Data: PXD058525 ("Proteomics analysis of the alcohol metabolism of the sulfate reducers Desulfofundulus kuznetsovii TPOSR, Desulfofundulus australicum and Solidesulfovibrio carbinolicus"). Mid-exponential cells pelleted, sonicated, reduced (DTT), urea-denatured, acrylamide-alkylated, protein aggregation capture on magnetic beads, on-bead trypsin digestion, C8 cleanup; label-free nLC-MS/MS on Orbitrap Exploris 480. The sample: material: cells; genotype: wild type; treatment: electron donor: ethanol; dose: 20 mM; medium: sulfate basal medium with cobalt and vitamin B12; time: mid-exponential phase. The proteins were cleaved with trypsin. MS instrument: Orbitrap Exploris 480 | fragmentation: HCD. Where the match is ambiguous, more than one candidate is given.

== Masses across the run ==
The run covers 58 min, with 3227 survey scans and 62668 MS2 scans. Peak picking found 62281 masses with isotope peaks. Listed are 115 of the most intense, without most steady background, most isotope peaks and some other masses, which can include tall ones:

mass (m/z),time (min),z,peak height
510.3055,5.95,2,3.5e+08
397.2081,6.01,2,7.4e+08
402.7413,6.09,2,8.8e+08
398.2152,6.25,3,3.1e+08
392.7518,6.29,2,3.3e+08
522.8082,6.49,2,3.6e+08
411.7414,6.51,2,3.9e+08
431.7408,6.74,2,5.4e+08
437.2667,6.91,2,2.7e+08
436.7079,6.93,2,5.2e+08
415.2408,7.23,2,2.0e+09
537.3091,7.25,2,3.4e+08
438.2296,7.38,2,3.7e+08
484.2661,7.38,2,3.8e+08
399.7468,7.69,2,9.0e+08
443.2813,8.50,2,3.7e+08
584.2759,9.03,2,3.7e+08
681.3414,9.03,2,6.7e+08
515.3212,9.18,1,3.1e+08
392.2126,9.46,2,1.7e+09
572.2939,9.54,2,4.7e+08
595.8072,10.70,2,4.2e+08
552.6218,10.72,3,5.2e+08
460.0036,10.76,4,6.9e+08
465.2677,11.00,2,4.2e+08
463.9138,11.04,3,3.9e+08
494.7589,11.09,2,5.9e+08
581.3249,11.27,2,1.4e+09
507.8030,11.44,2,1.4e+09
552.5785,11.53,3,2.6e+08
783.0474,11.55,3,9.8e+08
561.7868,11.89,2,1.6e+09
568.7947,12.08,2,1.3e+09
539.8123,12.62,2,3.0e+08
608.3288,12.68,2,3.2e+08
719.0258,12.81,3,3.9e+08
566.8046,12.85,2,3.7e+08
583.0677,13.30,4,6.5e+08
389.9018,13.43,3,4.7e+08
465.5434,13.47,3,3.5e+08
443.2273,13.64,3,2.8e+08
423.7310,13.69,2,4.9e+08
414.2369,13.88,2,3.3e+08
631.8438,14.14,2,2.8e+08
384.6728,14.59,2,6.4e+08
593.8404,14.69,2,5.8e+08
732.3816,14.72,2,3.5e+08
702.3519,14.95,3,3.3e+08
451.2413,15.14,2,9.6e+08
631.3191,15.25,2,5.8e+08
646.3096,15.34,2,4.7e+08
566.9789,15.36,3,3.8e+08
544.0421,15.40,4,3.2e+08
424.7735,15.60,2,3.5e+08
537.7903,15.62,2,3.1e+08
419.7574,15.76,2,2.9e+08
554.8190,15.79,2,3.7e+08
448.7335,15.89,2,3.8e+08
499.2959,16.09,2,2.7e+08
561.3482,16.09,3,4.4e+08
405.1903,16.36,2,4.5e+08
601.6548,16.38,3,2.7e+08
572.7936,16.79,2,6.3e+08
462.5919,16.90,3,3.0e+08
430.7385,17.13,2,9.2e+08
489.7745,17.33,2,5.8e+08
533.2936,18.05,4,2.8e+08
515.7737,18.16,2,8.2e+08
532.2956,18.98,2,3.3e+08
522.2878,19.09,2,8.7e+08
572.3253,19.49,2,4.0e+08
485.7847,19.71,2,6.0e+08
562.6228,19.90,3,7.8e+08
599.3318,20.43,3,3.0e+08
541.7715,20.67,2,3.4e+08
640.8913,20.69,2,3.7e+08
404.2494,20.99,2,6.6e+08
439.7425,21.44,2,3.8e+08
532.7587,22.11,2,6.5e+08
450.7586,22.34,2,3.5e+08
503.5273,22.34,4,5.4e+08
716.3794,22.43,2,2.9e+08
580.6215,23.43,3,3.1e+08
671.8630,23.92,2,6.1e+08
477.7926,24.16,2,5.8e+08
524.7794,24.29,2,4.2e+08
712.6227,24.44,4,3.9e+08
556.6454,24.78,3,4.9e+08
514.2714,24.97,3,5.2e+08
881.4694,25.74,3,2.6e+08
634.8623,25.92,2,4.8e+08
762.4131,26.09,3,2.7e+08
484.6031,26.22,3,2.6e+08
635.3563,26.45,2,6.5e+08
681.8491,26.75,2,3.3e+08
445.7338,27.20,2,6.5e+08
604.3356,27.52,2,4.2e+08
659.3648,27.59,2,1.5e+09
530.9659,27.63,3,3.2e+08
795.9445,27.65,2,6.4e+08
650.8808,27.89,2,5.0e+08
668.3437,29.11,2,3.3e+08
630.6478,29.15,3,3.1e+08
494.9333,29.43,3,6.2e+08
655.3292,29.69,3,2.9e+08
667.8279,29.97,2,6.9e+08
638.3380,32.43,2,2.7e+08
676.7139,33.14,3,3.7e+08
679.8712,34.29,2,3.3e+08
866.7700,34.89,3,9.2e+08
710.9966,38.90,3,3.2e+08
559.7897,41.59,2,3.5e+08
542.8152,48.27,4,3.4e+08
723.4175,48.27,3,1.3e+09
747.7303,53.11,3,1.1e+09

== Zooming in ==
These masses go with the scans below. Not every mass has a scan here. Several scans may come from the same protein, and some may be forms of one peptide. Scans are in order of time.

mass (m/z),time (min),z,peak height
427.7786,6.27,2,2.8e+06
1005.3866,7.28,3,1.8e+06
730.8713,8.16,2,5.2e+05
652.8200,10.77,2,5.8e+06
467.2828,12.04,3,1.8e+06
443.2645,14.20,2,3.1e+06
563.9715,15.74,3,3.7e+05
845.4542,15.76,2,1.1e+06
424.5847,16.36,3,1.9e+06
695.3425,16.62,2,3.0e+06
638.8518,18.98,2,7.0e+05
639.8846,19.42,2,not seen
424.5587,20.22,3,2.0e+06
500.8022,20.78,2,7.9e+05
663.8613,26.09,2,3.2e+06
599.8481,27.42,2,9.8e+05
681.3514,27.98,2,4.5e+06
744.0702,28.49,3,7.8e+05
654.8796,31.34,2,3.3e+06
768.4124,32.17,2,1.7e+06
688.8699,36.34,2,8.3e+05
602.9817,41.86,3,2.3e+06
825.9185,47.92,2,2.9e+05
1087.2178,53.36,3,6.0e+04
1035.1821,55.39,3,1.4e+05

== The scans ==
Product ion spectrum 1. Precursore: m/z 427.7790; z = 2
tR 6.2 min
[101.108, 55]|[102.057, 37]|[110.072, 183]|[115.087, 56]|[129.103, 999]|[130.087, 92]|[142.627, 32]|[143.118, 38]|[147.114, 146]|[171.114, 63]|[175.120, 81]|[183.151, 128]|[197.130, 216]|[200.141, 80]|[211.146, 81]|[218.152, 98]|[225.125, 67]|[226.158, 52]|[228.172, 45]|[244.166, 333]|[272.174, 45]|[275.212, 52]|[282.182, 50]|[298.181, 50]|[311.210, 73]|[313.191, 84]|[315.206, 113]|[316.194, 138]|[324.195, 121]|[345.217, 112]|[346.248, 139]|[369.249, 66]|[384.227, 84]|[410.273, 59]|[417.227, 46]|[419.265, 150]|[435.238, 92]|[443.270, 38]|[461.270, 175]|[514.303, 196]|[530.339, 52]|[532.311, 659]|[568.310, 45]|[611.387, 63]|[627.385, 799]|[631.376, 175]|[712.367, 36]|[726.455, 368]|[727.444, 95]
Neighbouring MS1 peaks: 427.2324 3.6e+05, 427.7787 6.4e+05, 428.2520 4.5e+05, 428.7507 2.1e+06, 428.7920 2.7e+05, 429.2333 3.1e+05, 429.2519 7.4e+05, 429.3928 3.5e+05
Labelled peaks:
- y1 +K, 147.114
- y2 +P, 244.166
- y3 +A, 315.206
- y4 +Q, 443.270
- y5 +A, 514.303
- y6 +L, 627.385
- y7 +V, 726.455
- b2 +KV, 228.172
- b6, 611.387
- y1-H2O, 129.103
- y1-NH3, 130.087
- y2-H2O, 226.158
- y3-NH3, 298.181
- b2-NH3, 211.146
- a1, 101.108
- parent-NH3++, 419.265
- internal-LAQ, 313.191
- internal-LAQA, 384.227
Putative IDs:
1) KVLAQAPK 99%
Protein: TIGR03960 family radical SAM protein (C3Y92_12395, A0A4P6I2C5, Solidesulfovibrio carbinolicus)

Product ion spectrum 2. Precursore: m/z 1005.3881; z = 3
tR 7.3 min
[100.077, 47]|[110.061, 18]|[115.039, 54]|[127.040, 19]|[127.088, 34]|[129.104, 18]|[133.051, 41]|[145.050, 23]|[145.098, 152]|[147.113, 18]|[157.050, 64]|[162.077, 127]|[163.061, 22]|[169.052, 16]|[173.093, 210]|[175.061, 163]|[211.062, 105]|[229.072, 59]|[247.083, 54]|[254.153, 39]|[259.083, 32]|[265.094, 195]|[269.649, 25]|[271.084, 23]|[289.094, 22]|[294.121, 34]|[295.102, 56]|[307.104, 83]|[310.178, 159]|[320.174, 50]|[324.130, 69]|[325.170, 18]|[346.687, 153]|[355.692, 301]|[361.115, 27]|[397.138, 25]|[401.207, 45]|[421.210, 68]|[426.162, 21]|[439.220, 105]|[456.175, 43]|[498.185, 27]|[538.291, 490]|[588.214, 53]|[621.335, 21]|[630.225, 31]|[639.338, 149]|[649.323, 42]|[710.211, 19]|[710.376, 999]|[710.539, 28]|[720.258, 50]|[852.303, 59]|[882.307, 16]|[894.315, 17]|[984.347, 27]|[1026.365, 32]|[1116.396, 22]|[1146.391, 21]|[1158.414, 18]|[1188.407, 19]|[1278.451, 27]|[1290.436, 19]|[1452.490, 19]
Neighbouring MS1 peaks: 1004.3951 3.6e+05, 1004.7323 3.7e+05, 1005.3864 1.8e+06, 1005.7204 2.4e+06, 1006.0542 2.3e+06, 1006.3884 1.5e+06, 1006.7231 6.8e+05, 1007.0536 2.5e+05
Labelled peaks: no assignments
Putative IDs: unknown

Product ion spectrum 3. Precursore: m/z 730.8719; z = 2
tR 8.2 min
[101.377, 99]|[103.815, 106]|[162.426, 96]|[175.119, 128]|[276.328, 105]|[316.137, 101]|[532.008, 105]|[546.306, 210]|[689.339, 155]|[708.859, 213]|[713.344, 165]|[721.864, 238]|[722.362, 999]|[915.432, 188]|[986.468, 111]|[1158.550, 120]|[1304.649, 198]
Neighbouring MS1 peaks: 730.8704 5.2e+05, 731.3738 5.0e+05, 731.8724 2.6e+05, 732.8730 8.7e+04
Labelled peaks:
- y1 +R, 175.119
- y5, 546.306
- b7, 689.339
- b9 +PE, 915.432
- b10 +A, 986.468
- b12 +AT, 1158.550
- parent-H2O++, 721.864
- parent-NH3++, 722.362
Putative IDs:
1) RTGATMAPEAATQR 90%
Protein: TIGR03960 family radical SAM protein (C3Y92_12395, A0A4P6I2C5, Solidesulfovibrio carbinolicus)

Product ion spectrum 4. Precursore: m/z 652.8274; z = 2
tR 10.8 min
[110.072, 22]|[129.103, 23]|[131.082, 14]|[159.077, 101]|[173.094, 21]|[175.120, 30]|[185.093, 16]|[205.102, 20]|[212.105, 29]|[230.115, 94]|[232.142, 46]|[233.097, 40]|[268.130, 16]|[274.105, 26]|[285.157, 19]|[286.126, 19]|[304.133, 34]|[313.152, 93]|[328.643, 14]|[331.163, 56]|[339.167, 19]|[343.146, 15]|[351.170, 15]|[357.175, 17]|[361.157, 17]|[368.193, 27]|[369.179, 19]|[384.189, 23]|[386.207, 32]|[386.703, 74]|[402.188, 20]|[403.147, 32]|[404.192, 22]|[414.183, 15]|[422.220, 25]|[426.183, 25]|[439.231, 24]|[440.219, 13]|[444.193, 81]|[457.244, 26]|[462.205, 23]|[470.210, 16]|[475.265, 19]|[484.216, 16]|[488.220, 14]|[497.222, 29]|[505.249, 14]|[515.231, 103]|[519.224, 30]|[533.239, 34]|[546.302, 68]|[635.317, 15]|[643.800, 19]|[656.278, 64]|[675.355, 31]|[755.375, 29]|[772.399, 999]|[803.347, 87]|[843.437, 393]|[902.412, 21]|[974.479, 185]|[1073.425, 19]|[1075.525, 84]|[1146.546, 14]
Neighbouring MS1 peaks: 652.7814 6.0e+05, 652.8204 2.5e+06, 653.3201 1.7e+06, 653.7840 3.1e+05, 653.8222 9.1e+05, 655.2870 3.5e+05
Against scan 3, this peptide measures about 156.09 Da lighter. Recurring here: scan 3's y1 and y5. Moved by the same mass: that scan's b7 to 533.239 (b6 here).
Labelled peaks:
- y1 +R, 175.120
- y4 +ATQ, 475.265
- y5 +A, 546.302
- y7 +PE, 772.399
- y7++, 386.703
- y8 +A, 843.437
- y8++, 422.220
- y9 +M, 974.479
- y10 +T, 1075.525
- b2 +TG, 159.077
- b3 +A, 230.115
- b4 +T, 331.163
- b5 +M, 462.205
- b6 +A, 533.239
- y7-NH3, 755.375
- b3-H2O, 212.105
- b4-H2O, 313.152
- b5-H2O, 444.193
- b6-H2O, 515.231
- a2, 131.082
- a6, 505.249
- internal-AT, 173.094
- internal-TM-CO, 205.102
- internal-TM, 233.097
- internal-ATM-H2O, 286.126
- internal-ATM, 304.133
- internal-GATM, 361.157
- internal-APEA, 369.179
Putative IDs:
1) TGATMAPEAATQR 90%
Protein: TIGR03960 family radical SAM protein (C3Y92_12395, A0A4P6I2C5, Solidesulfovibrio carbinolicus)

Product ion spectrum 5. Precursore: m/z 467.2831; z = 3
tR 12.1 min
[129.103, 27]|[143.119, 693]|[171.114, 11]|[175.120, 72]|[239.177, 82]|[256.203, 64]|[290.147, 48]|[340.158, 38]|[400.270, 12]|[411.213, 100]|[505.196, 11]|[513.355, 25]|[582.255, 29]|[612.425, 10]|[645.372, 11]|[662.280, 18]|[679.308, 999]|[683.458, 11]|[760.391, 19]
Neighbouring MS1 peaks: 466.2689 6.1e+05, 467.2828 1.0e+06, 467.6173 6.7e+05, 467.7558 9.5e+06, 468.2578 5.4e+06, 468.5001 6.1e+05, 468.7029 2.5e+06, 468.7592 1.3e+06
Labelled peaks:
- y1 +R, 175.120
- y3 +KP, 400.270
- y4 +I, 513.355
- y5 +V, 612.425
- y6 +A, 683.458
Putative IDs:
1) KSSLTAEAVIKPR 90%
Protein: TIGR03960 family radical SAM protein (C3Y92_12395, A0A4P6I2C5, Solidesulfovibrio carbinolicus)

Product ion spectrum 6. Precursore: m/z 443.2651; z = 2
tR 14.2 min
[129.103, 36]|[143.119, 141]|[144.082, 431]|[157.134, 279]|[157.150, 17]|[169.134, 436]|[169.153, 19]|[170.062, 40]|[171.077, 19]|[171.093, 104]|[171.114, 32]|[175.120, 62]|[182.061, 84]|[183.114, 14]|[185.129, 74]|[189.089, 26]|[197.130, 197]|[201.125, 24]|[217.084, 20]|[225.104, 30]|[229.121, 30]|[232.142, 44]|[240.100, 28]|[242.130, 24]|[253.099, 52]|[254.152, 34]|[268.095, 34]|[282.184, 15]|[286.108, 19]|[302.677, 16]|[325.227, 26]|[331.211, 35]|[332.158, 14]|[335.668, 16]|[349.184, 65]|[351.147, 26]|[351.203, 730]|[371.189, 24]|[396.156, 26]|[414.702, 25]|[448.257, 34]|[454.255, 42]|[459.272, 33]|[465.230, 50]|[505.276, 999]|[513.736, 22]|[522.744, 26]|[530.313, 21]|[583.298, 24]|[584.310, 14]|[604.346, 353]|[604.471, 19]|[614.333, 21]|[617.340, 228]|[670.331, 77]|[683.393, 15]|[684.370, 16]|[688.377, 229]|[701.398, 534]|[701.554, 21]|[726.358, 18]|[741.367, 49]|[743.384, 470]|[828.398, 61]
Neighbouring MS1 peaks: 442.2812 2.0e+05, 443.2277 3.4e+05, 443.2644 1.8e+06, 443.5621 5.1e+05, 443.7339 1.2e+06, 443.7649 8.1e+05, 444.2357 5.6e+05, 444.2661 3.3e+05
Labelled peaks:
- y1 +R, 175.120
- y3 +SS, 349.184
- y4 +V, 448.257
- y5 +G, 505.276
- y6 +V, 604.346
- y6++, 302.677
- y7 +P, 701.398
- y7++, 351.203
- b2 +AL, 185.129
- b3 +P, 282.184
- y3-NH3, 332.158
- y7-H2O, 683.393
- y7-NH3, 684.370
- a2, 157.134
- internal-PV-CO, 169.134
- internal-PV, 197.130
- internal-PVG, 254.152
Putative IDs:
1) ALPVGVSSR 99%
Protein: TIGR03960 family radical SAM protein (C3Y92_12395, A0A4P6I2C5, Solidesulfovibrio carbinolicus)
Probable co-eluting peptide: GLLDTSASEHAAR, 3+, precursor 443.23. Ions: b2 171.114, y4 454.255, y5 583.298, y6 670.331, y7 741.367, y8 828.398

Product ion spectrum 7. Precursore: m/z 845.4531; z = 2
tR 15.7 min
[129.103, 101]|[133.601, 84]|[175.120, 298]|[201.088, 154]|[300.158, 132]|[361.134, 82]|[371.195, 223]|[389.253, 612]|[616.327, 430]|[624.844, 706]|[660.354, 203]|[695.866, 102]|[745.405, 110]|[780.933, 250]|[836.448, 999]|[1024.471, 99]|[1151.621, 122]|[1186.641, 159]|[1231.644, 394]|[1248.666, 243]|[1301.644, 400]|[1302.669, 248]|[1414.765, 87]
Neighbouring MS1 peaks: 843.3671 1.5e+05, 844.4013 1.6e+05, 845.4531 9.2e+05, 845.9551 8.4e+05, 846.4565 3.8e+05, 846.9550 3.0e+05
Labelled peaks:
- y1 +R, 175.120
- y3 +IT, 389.253
- y10, 1151.621
- y11 +P, 1248.666
- y11++, 624.844
- y12++ +A, 660.354
- y13++ +A, 695.866
- y14++ +V, 745.405
- y15++ +A, 780.933
- b2 +EA, 201.088
- b3 +V, 300.158
- b4 +A, 371.195
- b12, 1186.641
- b13 +D, 1301.644
- y11-NH3, 1231.644
- y11-NH3++, 616.327
- y12-NH3, 1302.669
- parent-H2O++, 836.448
Putative IDs:
1) EAVAAPPAPPREDITR 99%
Protein: TIGR03960 family radical SAM protein (C3Y92_12395, A0A4P6I2C5, Solidesulfovibrio carbinolicus)

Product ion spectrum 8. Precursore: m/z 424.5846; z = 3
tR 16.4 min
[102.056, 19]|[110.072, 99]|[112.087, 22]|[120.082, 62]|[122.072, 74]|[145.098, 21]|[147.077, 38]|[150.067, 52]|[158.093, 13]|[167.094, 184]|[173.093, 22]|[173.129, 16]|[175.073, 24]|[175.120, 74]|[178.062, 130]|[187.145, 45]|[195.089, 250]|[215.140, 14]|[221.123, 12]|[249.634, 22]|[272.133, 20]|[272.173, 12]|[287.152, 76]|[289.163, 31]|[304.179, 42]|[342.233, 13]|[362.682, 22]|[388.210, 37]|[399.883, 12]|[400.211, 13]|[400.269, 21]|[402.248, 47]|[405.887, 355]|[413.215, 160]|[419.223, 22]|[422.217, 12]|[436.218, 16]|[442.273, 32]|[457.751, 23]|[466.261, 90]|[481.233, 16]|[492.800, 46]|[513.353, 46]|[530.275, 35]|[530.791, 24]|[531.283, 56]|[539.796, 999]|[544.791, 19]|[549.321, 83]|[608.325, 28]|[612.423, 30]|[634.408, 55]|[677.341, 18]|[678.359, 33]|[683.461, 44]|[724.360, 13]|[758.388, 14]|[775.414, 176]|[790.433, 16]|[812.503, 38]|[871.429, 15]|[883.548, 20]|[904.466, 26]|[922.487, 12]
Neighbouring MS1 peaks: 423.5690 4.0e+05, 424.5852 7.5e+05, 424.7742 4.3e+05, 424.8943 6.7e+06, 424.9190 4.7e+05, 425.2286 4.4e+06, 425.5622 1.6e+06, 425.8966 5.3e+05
Compared with scan 5, this peptide measures about 128.10 Da lighter. Recurring here: scan 5's y1, y3, y4, y5 and y6.
Labelled peaks:
- y1 +R, 175.120
- y2 +P, 272.173
- y3 +K, 400.269
- y4 +I, 513.353
- y5 +V, 612.423
- y6 +A, 683.461
- y6++, 342.233
- y7 +E, 812.503
- y8 +A, 883.548
- y8++, 442.273
- y9++ +T, 492.800
- b2 +SS, 175.073
- b11++, 549.321
- y1-NH3, 158.093
- a2, 147.077
- immonium E, 102.056
- immonium R-NH3, 112.087
Putative IDs:
1) SSLTAEAVIKPR 90%
Protein: TIGR03960 family radical SAM protein (C3Y92_12395, A0A4P6I2C5, Solidesulfovibrio carbinolicus)
Probable co-eluting peptide: GHFRPEFLNR, 3+, precursor 424.89. Ions: b2 195.089, y2 289.163, y3 402.248, y5 678.359, b6 724.360, y6 775.414, b7 871.429

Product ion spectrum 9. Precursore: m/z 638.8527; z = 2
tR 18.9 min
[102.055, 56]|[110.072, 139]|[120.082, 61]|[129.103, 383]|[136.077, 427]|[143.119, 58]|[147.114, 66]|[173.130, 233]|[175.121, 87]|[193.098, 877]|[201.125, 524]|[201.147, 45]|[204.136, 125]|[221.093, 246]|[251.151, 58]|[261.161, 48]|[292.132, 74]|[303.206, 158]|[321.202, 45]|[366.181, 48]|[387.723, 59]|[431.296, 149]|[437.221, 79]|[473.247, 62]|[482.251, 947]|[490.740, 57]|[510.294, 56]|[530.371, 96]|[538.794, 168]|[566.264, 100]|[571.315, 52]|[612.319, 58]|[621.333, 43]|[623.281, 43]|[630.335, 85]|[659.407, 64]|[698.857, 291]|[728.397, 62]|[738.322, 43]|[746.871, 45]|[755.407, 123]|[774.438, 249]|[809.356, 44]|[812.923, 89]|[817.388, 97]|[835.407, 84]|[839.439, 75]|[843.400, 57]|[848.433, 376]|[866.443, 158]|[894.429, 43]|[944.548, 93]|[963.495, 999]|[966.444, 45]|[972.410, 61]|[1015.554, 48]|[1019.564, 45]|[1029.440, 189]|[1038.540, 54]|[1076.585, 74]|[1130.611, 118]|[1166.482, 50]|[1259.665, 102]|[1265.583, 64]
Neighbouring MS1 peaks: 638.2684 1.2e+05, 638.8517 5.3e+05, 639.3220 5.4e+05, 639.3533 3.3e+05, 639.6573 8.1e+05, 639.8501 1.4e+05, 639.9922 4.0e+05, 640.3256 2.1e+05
Labelled peaks:
- y1 +K, 147.114
- y7, 866.443
- y8 +P, 963.495
- y8++, 482.251
- y9 +L, 1076.585
- y9++, 538.794
- b2 +SL, 201.125
- y1-H2O, 129.103
- y7-H2O, 848.433
- y8-H2O++, 473.247
- a2, 173.130
- parent-NH3++, 630.335
- immonium E, 102.055
- immonium Y, 136.077
Putative IDs:
1) SLLPGYERVDK 90%
Protein: TIGR03960 family radical SAM protein (C3Y92_12395, A0A4P6I2C5, Solidesulfovibrio carbinolicus)
Probable co-eluting peptide: GYADIHEGEGIDEVKVGK, 3+, precursor 639.32. Ions: y2 204.136, b2 221.093, b3 292.132, y3 303.206, y5 530.371, y7 774.438, y9 944.548, b9 972.410, b10 1029.440, y11 1130.611

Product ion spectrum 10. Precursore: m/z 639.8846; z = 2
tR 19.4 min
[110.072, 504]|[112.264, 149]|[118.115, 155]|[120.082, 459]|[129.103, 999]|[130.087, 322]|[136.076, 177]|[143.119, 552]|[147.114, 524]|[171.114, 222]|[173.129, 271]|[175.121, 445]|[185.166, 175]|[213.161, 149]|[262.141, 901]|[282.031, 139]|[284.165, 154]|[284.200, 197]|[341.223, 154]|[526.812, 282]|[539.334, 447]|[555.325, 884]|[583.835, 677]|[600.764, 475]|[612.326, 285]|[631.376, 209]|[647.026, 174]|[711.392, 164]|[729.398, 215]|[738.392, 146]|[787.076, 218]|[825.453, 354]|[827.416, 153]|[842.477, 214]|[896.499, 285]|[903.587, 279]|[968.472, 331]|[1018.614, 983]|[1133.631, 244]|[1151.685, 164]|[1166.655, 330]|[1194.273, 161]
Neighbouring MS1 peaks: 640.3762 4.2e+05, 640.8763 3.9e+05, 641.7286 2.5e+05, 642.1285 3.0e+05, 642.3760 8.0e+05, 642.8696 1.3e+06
Labelled peaks:
- y1 +R, 175.121
- y5, 539.334
- y8 +SAQ, 825.453
- y9 +A, 896.499
- b2 +VL, 213.161
- b3 +A, 284.200
- a2, 185.166
- parent-NH3++, 631.376
Putative IDs:
1) VLAVASAQPPAVR 99%
Protein: Uncharacterized protein (C3Y92_20475, A0A4P6I691, Solidesulfovibrio carbinolicus)
Probable co-eluting peptide: LGGPLLRPVDDK, 2+, precursor 640.37. Ions: y1 147.114, b2 171.114, y2 262.141, y6 729.398, y7 842.477, b9 903.587, b10 1018.614, y11 1166.655

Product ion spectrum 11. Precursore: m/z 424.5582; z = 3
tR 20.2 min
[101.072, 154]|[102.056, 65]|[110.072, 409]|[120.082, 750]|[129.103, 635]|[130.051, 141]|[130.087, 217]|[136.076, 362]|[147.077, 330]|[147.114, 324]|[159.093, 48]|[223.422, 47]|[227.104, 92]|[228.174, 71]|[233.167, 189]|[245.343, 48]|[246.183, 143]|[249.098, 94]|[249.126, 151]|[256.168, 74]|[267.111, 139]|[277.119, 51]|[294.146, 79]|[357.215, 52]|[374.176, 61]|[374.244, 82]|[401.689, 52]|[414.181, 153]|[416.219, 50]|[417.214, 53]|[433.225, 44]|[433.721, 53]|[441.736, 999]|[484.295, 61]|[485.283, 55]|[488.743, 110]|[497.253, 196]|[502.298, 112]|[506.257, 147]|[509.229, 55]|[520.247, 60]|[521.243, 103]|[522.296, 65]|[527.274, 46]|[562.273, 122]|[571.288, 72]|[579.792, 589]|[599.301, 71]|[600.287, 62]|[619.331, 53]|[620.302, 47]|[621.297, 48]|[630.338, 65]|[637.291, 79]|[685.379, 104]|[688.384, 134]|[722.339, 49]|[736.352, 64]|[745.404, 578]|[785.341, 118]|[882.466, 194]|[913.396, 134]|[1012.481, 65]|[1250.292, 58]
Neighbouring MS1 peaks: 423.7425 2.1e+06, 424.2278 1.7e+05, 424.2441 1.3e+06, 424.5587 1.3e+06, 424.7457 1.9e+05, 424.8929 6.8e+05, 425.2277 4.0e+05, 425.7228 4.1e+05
Labelled peaks:
- y1 +K, 147.114
- y2 +V, 246.183
- y3 +Q, 374.244
- y4 +Q, 502.298
- y5 +W, 688.384
- y6 +G, 745.404
- y7 +H, 882.466
- y7++, 441.736
- y8++ +E, 506.257
- y9++ +F, 579.792
- y1-H2O, 129.103
- y1-NH3, 130.087
- y2-H2O, 228.174
- y3-NH3, 357.215
- y4-H2O, 484.295
- y7-NH3++, 433.225
- y8-H2O++, 497.253
- a2, 233.167
- internal-EH-H2O, 249.098
- internal-FE-CO, 249.126
- internal-EH, 267.111
- internal-FE, 277.119
- internal-FEH, 414.181
- internal-HGWQ, 509.229
- immonium Q, 101.072
- immonium E, 102.056
- immonium H, 110.072
- immonium F, 120.082
- immonium W, 159.093
Putative IDs:
1) LFEHGWQQVK 99%
Protein: TIGR03960 family radical SAM protein (C3Y92_12395, A0A4P6I2C5, Solidesulfovibrio carbinolicus)

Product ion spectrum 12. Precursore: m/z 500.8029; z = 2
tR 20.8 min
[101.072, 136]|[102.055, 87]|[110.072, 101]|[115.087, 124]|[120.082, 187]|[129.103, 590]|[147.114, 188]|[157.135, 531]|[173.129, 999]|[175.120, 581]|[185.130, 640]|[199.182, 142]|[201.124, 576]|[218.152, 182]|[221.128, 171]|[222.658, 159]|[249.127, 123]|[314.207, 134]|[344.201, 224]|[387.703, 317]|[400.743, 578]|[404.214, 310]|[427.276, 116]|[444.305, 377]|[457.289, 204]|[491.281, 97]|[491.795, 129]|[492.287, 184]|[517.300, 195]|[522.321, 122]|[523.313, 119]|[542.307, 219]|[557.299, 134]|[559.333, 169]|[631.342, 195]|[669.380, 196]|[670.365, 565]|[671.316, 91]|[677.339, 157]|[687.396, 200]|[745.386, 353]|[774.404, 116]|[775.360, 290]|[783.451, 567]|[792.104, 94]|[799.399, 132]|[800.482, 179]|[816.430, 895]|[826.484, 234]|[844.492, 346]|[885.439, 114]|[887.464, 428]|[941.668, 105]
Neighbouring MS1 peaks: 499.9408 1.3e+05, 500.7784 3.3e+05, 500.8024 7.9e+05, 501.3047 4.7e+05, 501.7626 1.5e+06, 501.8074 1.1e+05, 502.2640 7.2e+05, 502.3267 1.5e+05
Labelled peaks:
- y1 +R, 175.120
- y3 +LR, 444.305
- y4 +D, 559.333
- y5 +Q, 687.396
- y5++, 344.201
- y6 +L, 800.482
- y6++, 400.743
- y7++ +L, 457.289
- b2 +SL, 201.124
- b3 +L, 314.207
- b5 +QD, 557.299
- b7 +LR, 826.484
- y3-NH3, 427.276
- y4-NH3, 542.307
- y5-H2O, 669.380
- y5-NH3, 670.365
- y6-NH3, 783.451
- a2, 173.129
- parent-H2O++, 491.795
- parent-NH3++, 492.287
- immonium Q, 101.072
Putative IDs:
1) SLLQDLRR 99%
Protein: Uncharacterized protein (C3Y92_20475, A0A4P6I691, Solidesulfovibrio carbinolicus)

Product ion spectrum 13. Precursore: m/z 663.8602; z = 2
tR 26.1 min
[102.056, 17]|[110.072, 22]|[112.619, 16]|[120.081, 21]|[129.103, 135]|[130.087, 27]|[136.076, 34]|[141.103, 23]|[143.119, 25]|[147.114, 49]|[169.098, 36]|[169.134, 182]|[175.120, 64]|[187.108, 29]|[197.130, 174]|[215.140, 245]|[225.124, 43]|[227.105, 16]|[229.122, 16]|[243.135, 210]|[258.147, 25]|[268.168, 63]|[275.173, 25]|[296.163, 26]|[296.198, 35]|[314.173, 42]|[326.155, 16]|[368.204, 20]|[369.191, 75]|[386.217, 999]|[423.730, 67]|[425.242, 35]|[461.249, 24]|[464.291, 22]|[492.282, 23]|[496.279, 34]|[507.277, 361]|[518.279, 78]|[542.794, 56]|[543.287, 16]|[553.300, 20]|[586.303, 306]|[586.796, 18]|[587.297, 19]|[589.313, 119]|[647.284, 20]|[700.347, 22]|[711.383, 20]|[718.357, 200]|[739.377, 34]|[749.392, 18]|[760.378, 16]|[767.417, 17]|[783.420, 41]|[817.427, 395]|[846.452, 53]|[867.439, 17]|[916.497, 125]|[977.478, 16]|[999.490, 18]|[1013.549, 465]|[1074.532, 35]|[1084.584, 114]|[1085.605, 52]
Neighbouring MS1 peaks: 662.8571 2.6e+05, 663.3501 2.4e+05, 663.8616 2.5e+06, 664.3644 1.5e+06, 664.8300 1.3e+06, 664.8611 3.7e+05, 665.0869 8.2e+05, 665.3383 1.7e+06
Labelled peaks:
- y1 +K, 147.114
- y2 +Q, 275.173
- y3 +W, 461.249
- y4 +G, 518.279
- y5 +A, 589.313
- y6 +E, 718.357
- y7 +V, 817.427
- y8 +V, 916.497
- y9 +P, 1013.549
- y9++, 507.277
- y10 +A, 1084.584
- y10++, 542.794
- b2 +EL, 243.135
- b3 +A, 314.173
- y1-H2O, 129.103
- y1-NH3, 130.087
- y2-NH3, 258.147
- y6-H2O, 700.347
- b2-H2O, 225.124
- b3-H2O, 296.163
- b5-H2O, 492.282
- a1, 102.056
- a2, 215.140
- internal-AP-CO, 141.103
- internal-AP, 169.098
- internal-PV-CO, 169.134
- internal-PV, 197.130
- internal-VE, 229.122
- internal-APV, 268.168
- internal-PVV, 296.198
- internal-PVVE, 425.242
- internal-PVVEA, 496.279
- internal-PVVEAG, 553.300
Putative IDs:
1) ELAPVVEAGWQK 99%
Protein: TIGR03960 family radical SAM protein (C3Y92_12395, A0A4P6I2C5, Solidesulfovibrio carbinolicus)

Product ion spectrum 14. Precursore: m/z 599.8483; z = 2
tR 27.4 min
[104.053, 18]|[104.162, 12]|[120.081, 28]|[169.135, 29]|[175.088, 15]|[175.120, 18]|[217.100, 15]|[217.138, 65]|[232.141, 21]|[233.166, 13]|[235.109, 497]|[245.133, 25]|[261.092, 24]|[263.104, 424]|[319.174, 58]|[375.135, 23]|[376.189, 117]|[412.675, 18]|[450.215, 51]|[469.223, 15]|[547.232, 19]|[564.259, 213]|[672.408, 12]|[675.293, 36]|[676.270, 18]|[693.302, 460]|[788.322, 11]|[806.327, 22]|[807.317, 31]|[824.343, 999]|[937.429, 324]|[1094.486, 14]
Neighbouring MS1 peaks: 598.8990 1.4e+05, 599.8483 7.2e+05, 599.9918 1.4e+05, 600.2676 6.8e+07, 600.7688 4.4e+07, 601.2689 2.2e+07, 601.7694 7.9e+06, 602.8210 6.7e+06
Labelled peaks: no assignments
Putative IDs: no confident match
A peptide near this m/z would explain some peaks: DFIMENMSGR, 2+, precursor 600.27. Ions: y1 175.120, y2 232.141, b2 263.104, y3 319.174, b3 376.189, y4 450.215, y5 564.259, y6 693.302, y7 824.343, y8 937.429

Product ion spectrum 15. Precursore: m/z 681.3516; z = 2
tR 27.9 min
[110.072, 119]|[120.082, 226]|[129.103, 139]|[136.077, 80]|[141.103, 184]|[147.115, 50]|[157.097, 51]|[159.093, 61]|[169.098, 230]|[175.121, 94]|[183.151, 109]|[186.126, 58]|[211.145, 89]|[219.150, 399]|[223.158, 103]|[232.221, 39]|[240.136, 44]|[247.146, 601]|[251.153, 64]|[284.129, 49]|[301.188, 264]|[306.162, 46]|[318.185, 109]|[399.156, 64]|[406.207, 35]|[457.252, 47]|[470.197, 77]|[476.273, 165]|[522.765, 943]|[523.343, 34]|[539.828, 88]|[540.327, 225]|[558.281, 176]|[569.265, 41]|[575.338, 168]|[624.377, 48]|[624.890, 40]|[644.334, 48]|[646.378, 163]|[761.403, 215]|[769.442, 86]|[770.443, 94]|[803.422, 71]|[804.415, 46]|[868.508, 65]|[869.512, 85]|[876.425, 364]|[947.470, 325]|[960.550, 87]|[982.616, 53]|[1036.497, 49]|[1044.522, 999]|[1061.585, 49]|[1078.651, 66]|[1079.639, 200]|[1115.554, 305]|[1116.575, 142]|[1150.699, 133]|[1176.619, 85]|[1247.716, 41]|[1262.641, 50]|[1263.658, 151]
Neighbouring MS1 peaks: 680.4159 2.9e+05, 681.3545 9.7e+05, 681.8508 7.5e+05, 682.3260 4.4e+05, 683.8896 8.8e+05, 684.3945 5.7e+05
Labelled peaks:
- y1 +R, 175.121
- y2 +M, 306.162
- y4 +AV, 476.273
- y5 +V, 575.338
- y6 +A, 646.378
- y7 +D, 761.403
- y8 +D, 876.425
- y9 +A, 947.470
- y10 +P, 1044.522
- y10++, 522.765
- y11 +A, 1115.554
- y11++, 558.281
- y12 +F, 1262.641
- b2 +VF, 247.146
- b3 +A, 318.185
- a2, 219.150
- internal-AP-CO, 141.103
- internal-AP, 169.098
- internal-APA, 240.136
- internal-PAD, 284.129
- internal-PADD, 399.156
- immonium F, 120.082
Putative IDs:
1) VFAPADDAVAVMR 99%
Protein: TIGR03960 family radical SAM protein (C3Y92_12395, A0A4P6I2C5, Solidesulfovibrio carbinolicus)
Probable co-eluting peptide: IPAPLVAQLGPAGR, 2+, precursor 680.41. Ions: b2 211.145, y5 457.252, y8 769.442, y9 868.508, y11 1078.651

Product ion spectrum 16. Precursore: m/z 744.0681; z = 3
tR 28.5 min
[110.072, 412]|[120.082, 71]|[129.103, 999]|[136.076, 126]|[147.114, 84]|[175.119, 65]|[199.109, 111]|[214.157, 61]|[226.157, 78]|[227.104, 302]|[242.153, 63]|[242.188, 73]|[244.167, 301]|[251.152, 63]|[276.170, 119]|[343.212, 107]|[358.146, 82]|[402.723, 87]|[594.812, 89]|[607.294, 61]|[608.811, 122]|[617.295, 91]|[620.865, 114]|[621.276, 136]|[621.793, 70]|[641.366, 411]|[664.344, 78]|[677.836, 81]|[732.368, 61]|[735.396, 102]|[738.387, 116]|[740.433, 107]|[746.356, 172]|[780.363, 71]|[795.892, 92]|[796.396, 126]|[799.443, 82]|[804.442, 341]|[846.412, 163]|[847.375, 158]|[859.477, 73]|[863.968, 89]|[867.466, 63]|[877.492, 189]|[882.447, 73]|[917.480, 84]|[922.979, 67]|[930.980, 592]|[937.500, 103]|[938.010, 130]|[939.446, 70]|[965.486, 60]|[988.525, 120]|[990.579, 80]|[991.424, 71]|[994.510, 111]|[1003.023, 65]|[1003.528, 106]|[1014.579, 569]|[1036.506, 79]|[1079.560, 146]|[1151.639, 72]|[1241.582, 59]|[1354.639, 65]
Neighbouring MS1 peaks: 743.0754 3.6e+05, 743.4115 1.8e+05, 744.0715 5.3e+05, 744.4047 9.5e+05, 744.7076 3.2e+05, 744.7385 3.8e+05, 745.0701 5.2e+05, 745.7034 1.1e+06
Labelled peaks:
- y1 +R, 175.119
- y7, 804.442
- y7++, 402.723
- y9 +PL, 1014.579
- y10 +H, 1151.639
- y16++, 882.447
- y17++ +P, 930.980
- b3 +AGL, 242.153
- b9, 859.477
- b11 +GY, 1079.560
- b12++ +H, 608.811
- b18-H2O++, 917.480
- a3, 214.157
- parent-NH3+++, 738.387
- immonium H, 110.072
- immonium F, 120.082
- immonium Y, 136.076
Putative IDs:
1) AGLKPSFSAGYHPLPQISFGR 90%
Protein: TIGR03960 family radical SAM protein (C3Y92_12395, A0A4P6I2C5, Solidesulfovibrio carbinolicus)

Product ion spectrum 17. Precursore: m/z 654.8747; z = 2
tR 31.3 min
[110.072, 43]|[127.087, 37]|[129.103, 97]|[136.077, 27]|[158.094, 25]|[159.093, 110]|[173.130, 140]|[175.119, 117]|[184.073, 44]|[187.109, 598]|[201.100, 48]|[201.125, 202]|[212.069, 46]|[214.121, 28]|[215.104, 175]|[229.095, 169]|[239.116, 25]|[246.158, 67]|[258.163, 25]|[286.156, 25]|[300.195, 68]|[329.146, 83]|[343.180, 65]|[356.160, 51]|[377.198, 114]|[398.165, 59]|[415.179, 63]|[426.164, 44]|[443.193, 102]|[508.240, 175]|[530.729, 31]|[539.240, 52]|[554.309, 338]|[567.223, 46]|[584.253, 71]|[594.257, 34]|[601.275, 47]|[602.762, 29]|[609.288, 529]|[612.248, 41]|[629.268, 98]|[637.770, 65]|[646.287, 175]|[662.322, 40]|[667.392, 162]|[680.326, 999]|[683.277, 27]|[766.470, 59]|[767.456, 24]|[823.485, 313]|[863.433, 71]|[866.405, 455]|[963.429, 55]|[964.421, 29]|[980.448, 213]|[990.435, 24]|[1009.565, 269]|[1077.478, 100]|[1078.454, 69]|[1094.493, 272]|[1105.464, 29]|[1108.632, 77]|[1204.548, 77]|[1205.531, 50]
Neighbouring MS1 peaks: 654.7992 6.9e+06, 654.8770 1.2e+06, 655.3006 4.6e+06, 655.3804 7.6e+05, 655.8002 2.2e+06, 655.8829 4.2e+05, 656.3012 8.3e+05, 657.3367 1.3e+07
Labelled peaks:
- y1 +R, 175.119
- y6, 554.309
- y7 +L, 667.392
- y8 +V, 766.470
- y9 +G, 823.485
- y10 +W, 1009.565
- y11 +V, 1108.632
- b2 +TV, 201.125
- b3 +V, 300.195
- y1-NH3, 158.094
- a2, 173.130
- internal-VWG, 343.180
- immonium W, 159.093
Putative IDs:
1) TVVWGVLPAGPGR 90%
Protein: TIGR03960 family radical SAM protein (C3Y92_12395, A0A4P6I2C5, Solidesulfovibrio carbinolicus)
Probable co-eluting peptide: DVNNWATMMAR, 2+, precursor 654.80. Ions: b2 215.104, y2 246.158, b3 329.146, y3 377.198, b4 443.193, y4 508.240, y5 609.288, y6 680.326, y7 866.405, y8 980.448, y9 1094.493

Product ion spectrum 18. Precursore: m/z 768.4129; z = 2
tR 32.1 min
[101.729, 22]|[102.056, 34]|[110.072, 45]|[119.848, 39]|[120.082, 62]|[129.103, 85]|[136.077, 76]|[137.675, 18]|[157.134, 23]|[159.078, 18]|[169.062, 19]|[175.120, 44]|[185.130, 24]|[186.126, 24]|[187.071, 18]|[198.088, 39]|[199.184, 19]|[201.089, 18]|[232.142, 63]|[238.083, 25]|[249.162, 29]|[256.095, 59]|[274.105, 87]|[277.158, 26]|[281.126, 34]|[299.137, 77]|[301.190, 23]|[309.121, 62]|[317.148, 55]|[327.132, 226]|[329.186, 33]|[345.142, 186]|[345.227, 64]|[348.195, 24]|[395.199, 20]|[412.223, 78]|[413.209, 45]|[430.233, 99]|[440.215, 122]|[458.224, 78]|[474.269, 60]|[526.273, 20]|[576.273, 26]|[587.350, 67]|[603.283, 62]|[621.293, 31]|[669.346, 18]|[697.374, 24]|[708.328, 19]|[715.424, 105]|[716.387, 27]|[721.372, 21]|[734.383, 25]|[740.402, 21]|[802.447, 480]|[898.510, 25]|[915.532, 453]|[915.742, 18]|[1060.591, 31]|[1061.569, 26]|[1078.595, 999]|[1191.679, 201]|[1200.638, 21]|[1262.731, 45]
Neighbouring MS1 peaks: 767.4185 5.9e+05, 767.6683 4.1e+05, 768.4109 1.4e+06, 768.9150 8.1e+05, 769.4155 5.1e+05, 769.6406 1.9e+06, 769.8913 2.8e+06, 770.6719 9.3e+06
Labelled peaks:
- y1 +R, 175.120
- y2 +G, 232.142
- y3 +L, 345.227
- y4 +E, 474.269
- y5 +L, 587.350
- y6 +Q, 715.424
- y7 +S, 802.447
- y8 +L, 915.532
- y9 +Y, 1078.595
- y10 +I, 1191.679
- y11 +A, 1262.731
- b2 +EG, 187.071
- b3 +S, 274.105
- b4 +A, 345.142
- b5 +I, 458.224
- b6 +Y, 621.293
- b7 +L, 734.383
- y8-NH3, 898.510
- y9-H2O, 1060.591
- y9-NH3, 1061.569
- b2-H2O, 169.062
- b3-H2O, 256.095
- b4-H2O, 327.132
- b5-H2O, 440.215
- b6-H2O, 603.283
- a1, 102.056
- a2, 159.078
- a4, 317.148
- a5, 430.233
- internal-AI-CO, 157.134
- internal-AI, 185.130
- internal-IY-CO, 249.162
- internal-IY, 277.158
- internal-LSQ, 329.186
- internal-AIY, 348.195
- immonium Y, 136.077
Putative IDs:
1) EGSAIYLSQLELGR 99%
Protein: TIGR03960 family radical SAM protein (C3Y92_12395, A0A4P6I2C5, Solidesulfovibrio carbinolicus)

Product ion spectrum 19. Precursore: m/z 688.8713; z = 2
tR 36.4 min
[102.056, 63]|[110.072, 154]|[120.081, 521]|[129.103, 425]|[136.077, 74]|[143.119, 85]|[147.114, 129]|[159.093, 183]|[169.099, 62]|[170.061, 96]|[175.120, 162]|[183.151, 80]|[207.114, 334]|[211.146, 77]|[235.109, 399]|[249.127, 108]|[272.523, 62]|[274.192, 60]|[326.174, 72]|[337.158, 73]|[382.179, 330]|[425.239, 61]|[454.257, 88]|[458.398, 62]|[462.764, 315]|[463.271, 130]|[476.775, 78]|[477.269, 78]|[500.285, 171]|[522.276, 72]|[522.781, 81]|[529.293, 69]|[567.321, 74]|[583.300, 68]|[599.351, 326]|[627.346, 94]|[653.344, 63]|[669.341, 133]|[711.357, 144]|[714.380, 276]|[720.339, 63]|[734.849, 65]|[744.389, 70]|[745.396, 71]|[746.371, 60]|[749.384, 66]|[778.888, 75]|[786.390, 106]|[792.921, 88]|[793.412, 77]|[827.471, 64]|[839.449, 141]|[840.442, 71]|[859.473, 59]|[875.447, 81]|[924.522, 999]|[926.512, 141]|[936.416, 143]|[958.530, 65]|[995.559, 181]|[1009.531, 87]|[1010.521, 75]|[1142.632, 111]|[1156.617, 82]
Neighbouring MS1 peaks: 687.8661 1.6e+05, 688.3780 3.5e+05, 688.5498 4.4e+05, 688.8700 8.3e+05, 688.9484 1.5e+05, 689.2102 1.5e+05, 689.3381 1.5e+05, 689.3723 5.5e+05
Labelled peaks:
- y1 +R, 175.120
- y2 +V, 274.192
- y4 +PE, 500.285
- y5 +V, 599.351
- y6 +D, 714.380
- y7 +L, 827.471
- y8 +P, 924.522
- y8++, 462.764
- y9 +A, 995.559
- y10 +F, 1142.632
- b2 +SF, 235.109
- b3 +F, 382.179
- y8-NH3++, 454.257
- a2, 207.114
- internal-AP, 169.099
- internal-PL-CO, 183.151
- internal-PL, 211.146
- internal-PLD, 326.174
- immonium E, 102.056
- immonium F, 120.081
Putative IDs:
1) SFFAPLDVPEVR 99%
Protein: Uncharacterized protein (C3Y92_20475, A0A4P6I691, Solidesulfovibrio carbinolicus)

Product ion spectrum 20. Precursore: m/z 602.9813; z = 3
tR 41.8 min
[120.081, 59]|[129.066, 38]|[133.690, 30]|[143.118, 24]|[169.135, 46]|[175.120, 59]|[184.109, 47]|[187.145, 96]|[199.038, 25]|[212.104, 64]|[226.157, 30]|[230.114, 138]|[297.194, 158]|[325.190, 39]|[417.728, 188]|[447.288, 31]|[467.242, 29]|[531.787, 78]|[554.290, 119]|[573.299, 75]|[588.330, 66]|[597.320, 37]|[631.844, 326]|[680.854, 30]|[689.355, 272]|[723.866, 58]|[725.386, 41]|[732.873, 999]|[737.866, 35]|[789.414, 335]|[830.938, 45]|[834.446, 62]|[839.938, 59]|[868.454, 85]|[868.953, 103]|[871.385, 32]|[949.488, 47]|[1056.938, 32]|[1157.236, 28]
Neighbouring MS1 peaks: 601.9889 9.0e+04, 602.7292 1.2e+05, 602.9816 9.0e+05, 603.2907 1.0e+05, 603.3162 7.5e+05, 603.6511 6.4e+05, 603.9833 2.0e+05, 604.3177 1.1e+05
Labelled peaks:
- y1 +R, 175.120
- y7, 834.446
- y7++, 417.728
- y8 +D, 949.488
- y9++ +L, 531.787
- y10++ +I, 588.330
- y11++ +S, 631.844
- y12++ +D, 689.355
- y13++ +S, 732.873
- y14++ +L, 789.414
- y15++ +T, 839.938
- y16++ +G, 868.454
- b2 +AG, 129.066
- b3 +T, 230.114
- y12-NH3++, 680.854
- y13-H2O++, 723.866
- y15-H2O++, 830.938
- b3-H2O, 212.104
- b4-H2O, 325.190
- y16++ M+1, 868.953
Putative IDs:
1) AGTLSDSILDMMAGIRR 99%
Protein: TIGR03960 family radical SAM protein (C3Y92_12395, A0A4P6I2C5, Solidesulfovibrio carbinolicus)

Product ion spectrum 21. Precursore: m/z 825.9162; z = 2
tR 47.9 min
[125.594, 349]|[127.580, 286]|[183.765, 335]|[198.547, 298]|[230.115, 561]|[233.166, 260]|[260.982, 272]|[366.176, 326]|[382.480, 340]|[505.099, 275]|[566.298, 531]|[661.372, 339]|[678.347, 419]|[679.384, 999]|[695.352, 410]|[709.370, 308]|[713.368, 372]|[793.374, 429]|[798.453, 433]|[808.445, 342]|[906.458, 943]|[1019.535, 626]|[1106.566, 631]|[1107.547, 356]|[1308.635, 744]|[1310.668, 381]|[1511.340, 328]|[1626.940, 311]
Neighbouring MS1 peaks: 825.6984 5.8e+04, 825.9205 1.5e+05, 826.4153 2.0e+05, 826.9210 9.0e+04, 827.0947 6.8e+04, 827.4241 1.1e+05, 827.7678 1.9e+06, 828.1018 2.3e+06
Relative to scan 20, this peptide measures about 156.10 Da lighter. The peaks in common include scan 20's b3. Shifted by that mass: that scan's y7 to 678.347 (y6 here), y8 to 793.374 (y7 here).
Labelled peaks:
- y6, 678.347
- y7 +D, 793.374
- y8 +L, 906.458
- y9 +I, 1019.535
- y10 +S, 1106.566
- y12 +SD, 1308.635
- b3 +AGT, 230.115
Putative IDs:
1) AGTLSDSILDMMAGIR 90%
Protein: TIGR03960 family radical SAM protein (C3Y92_12395, A0A4P6I2C5, Solidesulfovibrio carbinolicus)

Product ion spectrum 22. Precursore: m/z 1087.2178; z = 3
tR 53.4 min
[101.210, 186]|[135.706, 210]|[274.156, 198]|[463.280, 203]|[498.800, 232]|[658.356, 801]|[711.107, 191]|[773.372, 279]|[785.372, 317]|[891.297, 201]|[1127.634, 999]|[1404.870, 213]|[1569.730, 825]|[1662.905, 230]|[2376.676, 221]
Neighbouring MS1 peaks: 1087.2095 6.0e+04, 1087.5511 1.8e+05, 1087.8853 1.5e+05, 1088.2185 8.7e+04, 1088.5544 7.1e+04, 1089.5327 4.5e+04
Labelled peaks:
- y6, 658.356
- y13, 1569.730
- y13++, 785.372
- b8++, 463.280
- b9++ +A, 498.800
- b10 +M, 1127.634
Putative IDs:
1) RQLLETLAAMPGFYVPEFFEFDPETGVR 60%
Protein: TIGR03960 family radical SAM protein (C3Y92_12395, A0A4P6I2C5, Solidesulfovibrio carbinolicus), if the peptide is right

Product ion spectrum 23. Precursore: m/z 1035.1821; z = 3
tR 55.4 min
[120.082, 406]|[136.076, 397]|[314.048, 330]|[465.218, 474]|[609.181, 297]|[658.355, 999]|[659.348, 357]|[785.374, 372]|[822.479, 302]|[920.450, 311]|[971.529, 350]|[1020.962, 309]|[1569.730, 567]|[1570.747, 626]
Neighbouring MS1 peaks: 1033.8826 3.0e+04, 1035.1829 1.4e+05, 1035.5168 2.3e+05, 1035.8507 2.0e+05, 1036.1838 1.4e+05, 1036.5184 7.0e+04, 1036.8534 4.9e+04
Labelled peaks:
- y6, 658.355
- y8 +FD, 920.450
- y13, 1569.730
- y13++, 785.374
- b9, 971.529
- b8-H2O, 822.479
- internal-PGFY, 465.218
- immonium F, 120.082
- immonium Y, 136.076
- y13 M+1, 1570.747
Putative IDs:
1) QLLETLAAMPGFYVPEFFEFDPETGVR 60%
Protein: TIGR03960 family radical SAM protein (C3Y92_12395, A0A4P6I2C5, Solidesulfovibrio carbinolicus), if the peptide is right

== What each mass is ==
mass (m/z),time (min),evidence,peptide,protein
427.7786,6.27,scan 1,KVLAQAPK,TIGR03960 family radical SAM protein (A0A4P6I2C5)
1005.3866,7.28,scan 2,unknown,-
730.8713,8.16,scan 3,RTGATMAPEAATQR,TIGR03960 family radical SAM protein (A0A4P6I2C5)
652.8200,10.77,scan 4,TGATMAPEAATQR,TIGR03960 family radical SAM protein (A0A4P6I2C5)
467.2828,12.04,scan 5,KSSLTAEAVIKPR,TIGR03960 family radical SAM protein (A0A4P6I2C5)
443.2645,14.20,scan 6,ALPVGVSSR,TIGR03960 family radical SAM protein (A0A4P6I2C5)
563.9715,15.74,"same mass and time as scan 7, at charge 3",EAVAAPPAPPREDITR,TIGR03960 family radical SAM protein (A0A4P6I2C5)
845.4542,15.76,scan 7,EAVAAPPAPPREDITR,TIGR03960 family radical SAM protein (A0A4P6I2C5)
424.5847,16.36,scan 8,SSLTAEAVIKPR,TIGR03960 family radical SAM protein (A0A4P6I2C5)
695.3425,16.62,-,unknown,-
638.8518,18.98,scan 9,SLLPGYERVDK,TIGR03960 family radical SAM protein (A0A4P6I2C5)
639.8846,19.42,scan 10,VLAVASAQPPAVR,Uncharacterized protein (A0A4P6I691)
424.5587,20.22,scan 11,LFEHGWQQVK,TIGR03960 family radical SAM protein (A0A4P6I2C5)
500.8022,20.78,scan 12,SLLQDLRR,Uncharacterized protein (A0A4P6I691)
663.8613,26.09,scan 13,ELAPVVEAGWQK,TIGR03960 family radical SAM protein (A0A4P6I2C5)
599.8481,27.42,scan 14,unknown,-
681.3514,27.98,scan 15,VFAPADDAVAVMR,TIGR03960 family radical SAM protein (A0A4P6I2C5)
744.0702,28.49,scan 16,AGLKPSFSAGYHPLPQISFGR,TIGR03960 family radical SAM protein (A0A4P6I2C5)
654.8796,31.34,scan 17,TVVWGVLPAGPGR,TIGR03960 family radical SAM protein (A0A4P6I2C5)
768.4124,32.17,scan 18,EGSAIYLSQLELGR,TIGR03960 family radical SAM protein (A0A4P6I2C5)
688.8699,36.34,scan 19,SFFAPLDVPEVR,Uncharacterized protein (A0A4P6I691)
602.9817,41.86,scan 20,AGTLSDSILDMMAGIRR,TIGR03960 family radical SAM protein (A0A4P6I2C5)
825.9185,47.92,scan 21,AGTLSDSILDMMAGIR,TIGR03960 family radical SAM protein (A0A4P6I2C5)
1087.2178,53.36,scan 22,RQLLETLAAMPGFYVPEFFEFDPETGVR (uncertain),"TIGR03960 family radical SAM protein (A0A4P6I2C5), if the peptide is right"
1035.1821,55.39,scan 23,QLLETLAAMPGFYVPEFFEFDPETGVR (uncertain),"TIGR03960 family radical SAM protein (A0A4P6I2C5), if the peptide is right"

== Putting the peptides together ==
- Scans 1, 3, 4, 5, 6, 7, 8, 9, 11, 13, 15, 16, 17, 18, 20 and 21: 16 peptides of TIGR03960 family radical SAM protein (C3Y92_12395, A0A4P6I2C5, Solidesulfovibrio carbinolicus). These scans cover residues 68-80, 214-224, 337-366, 387-396, 420-427, 499-510, 597-609, 618-633, 645-658, 667-696 and 789-801 of its 849 residues. Scans 22 and 23 may belong here too.
- Scans 10, 12 and 19: 3 peptides of Uncharacterized protein (C3Y92_20475, A0A4P6I691, Solidesulfovibrio carbinolicus). These scans cover residues 517-528 and 657-677 of its 797 residues.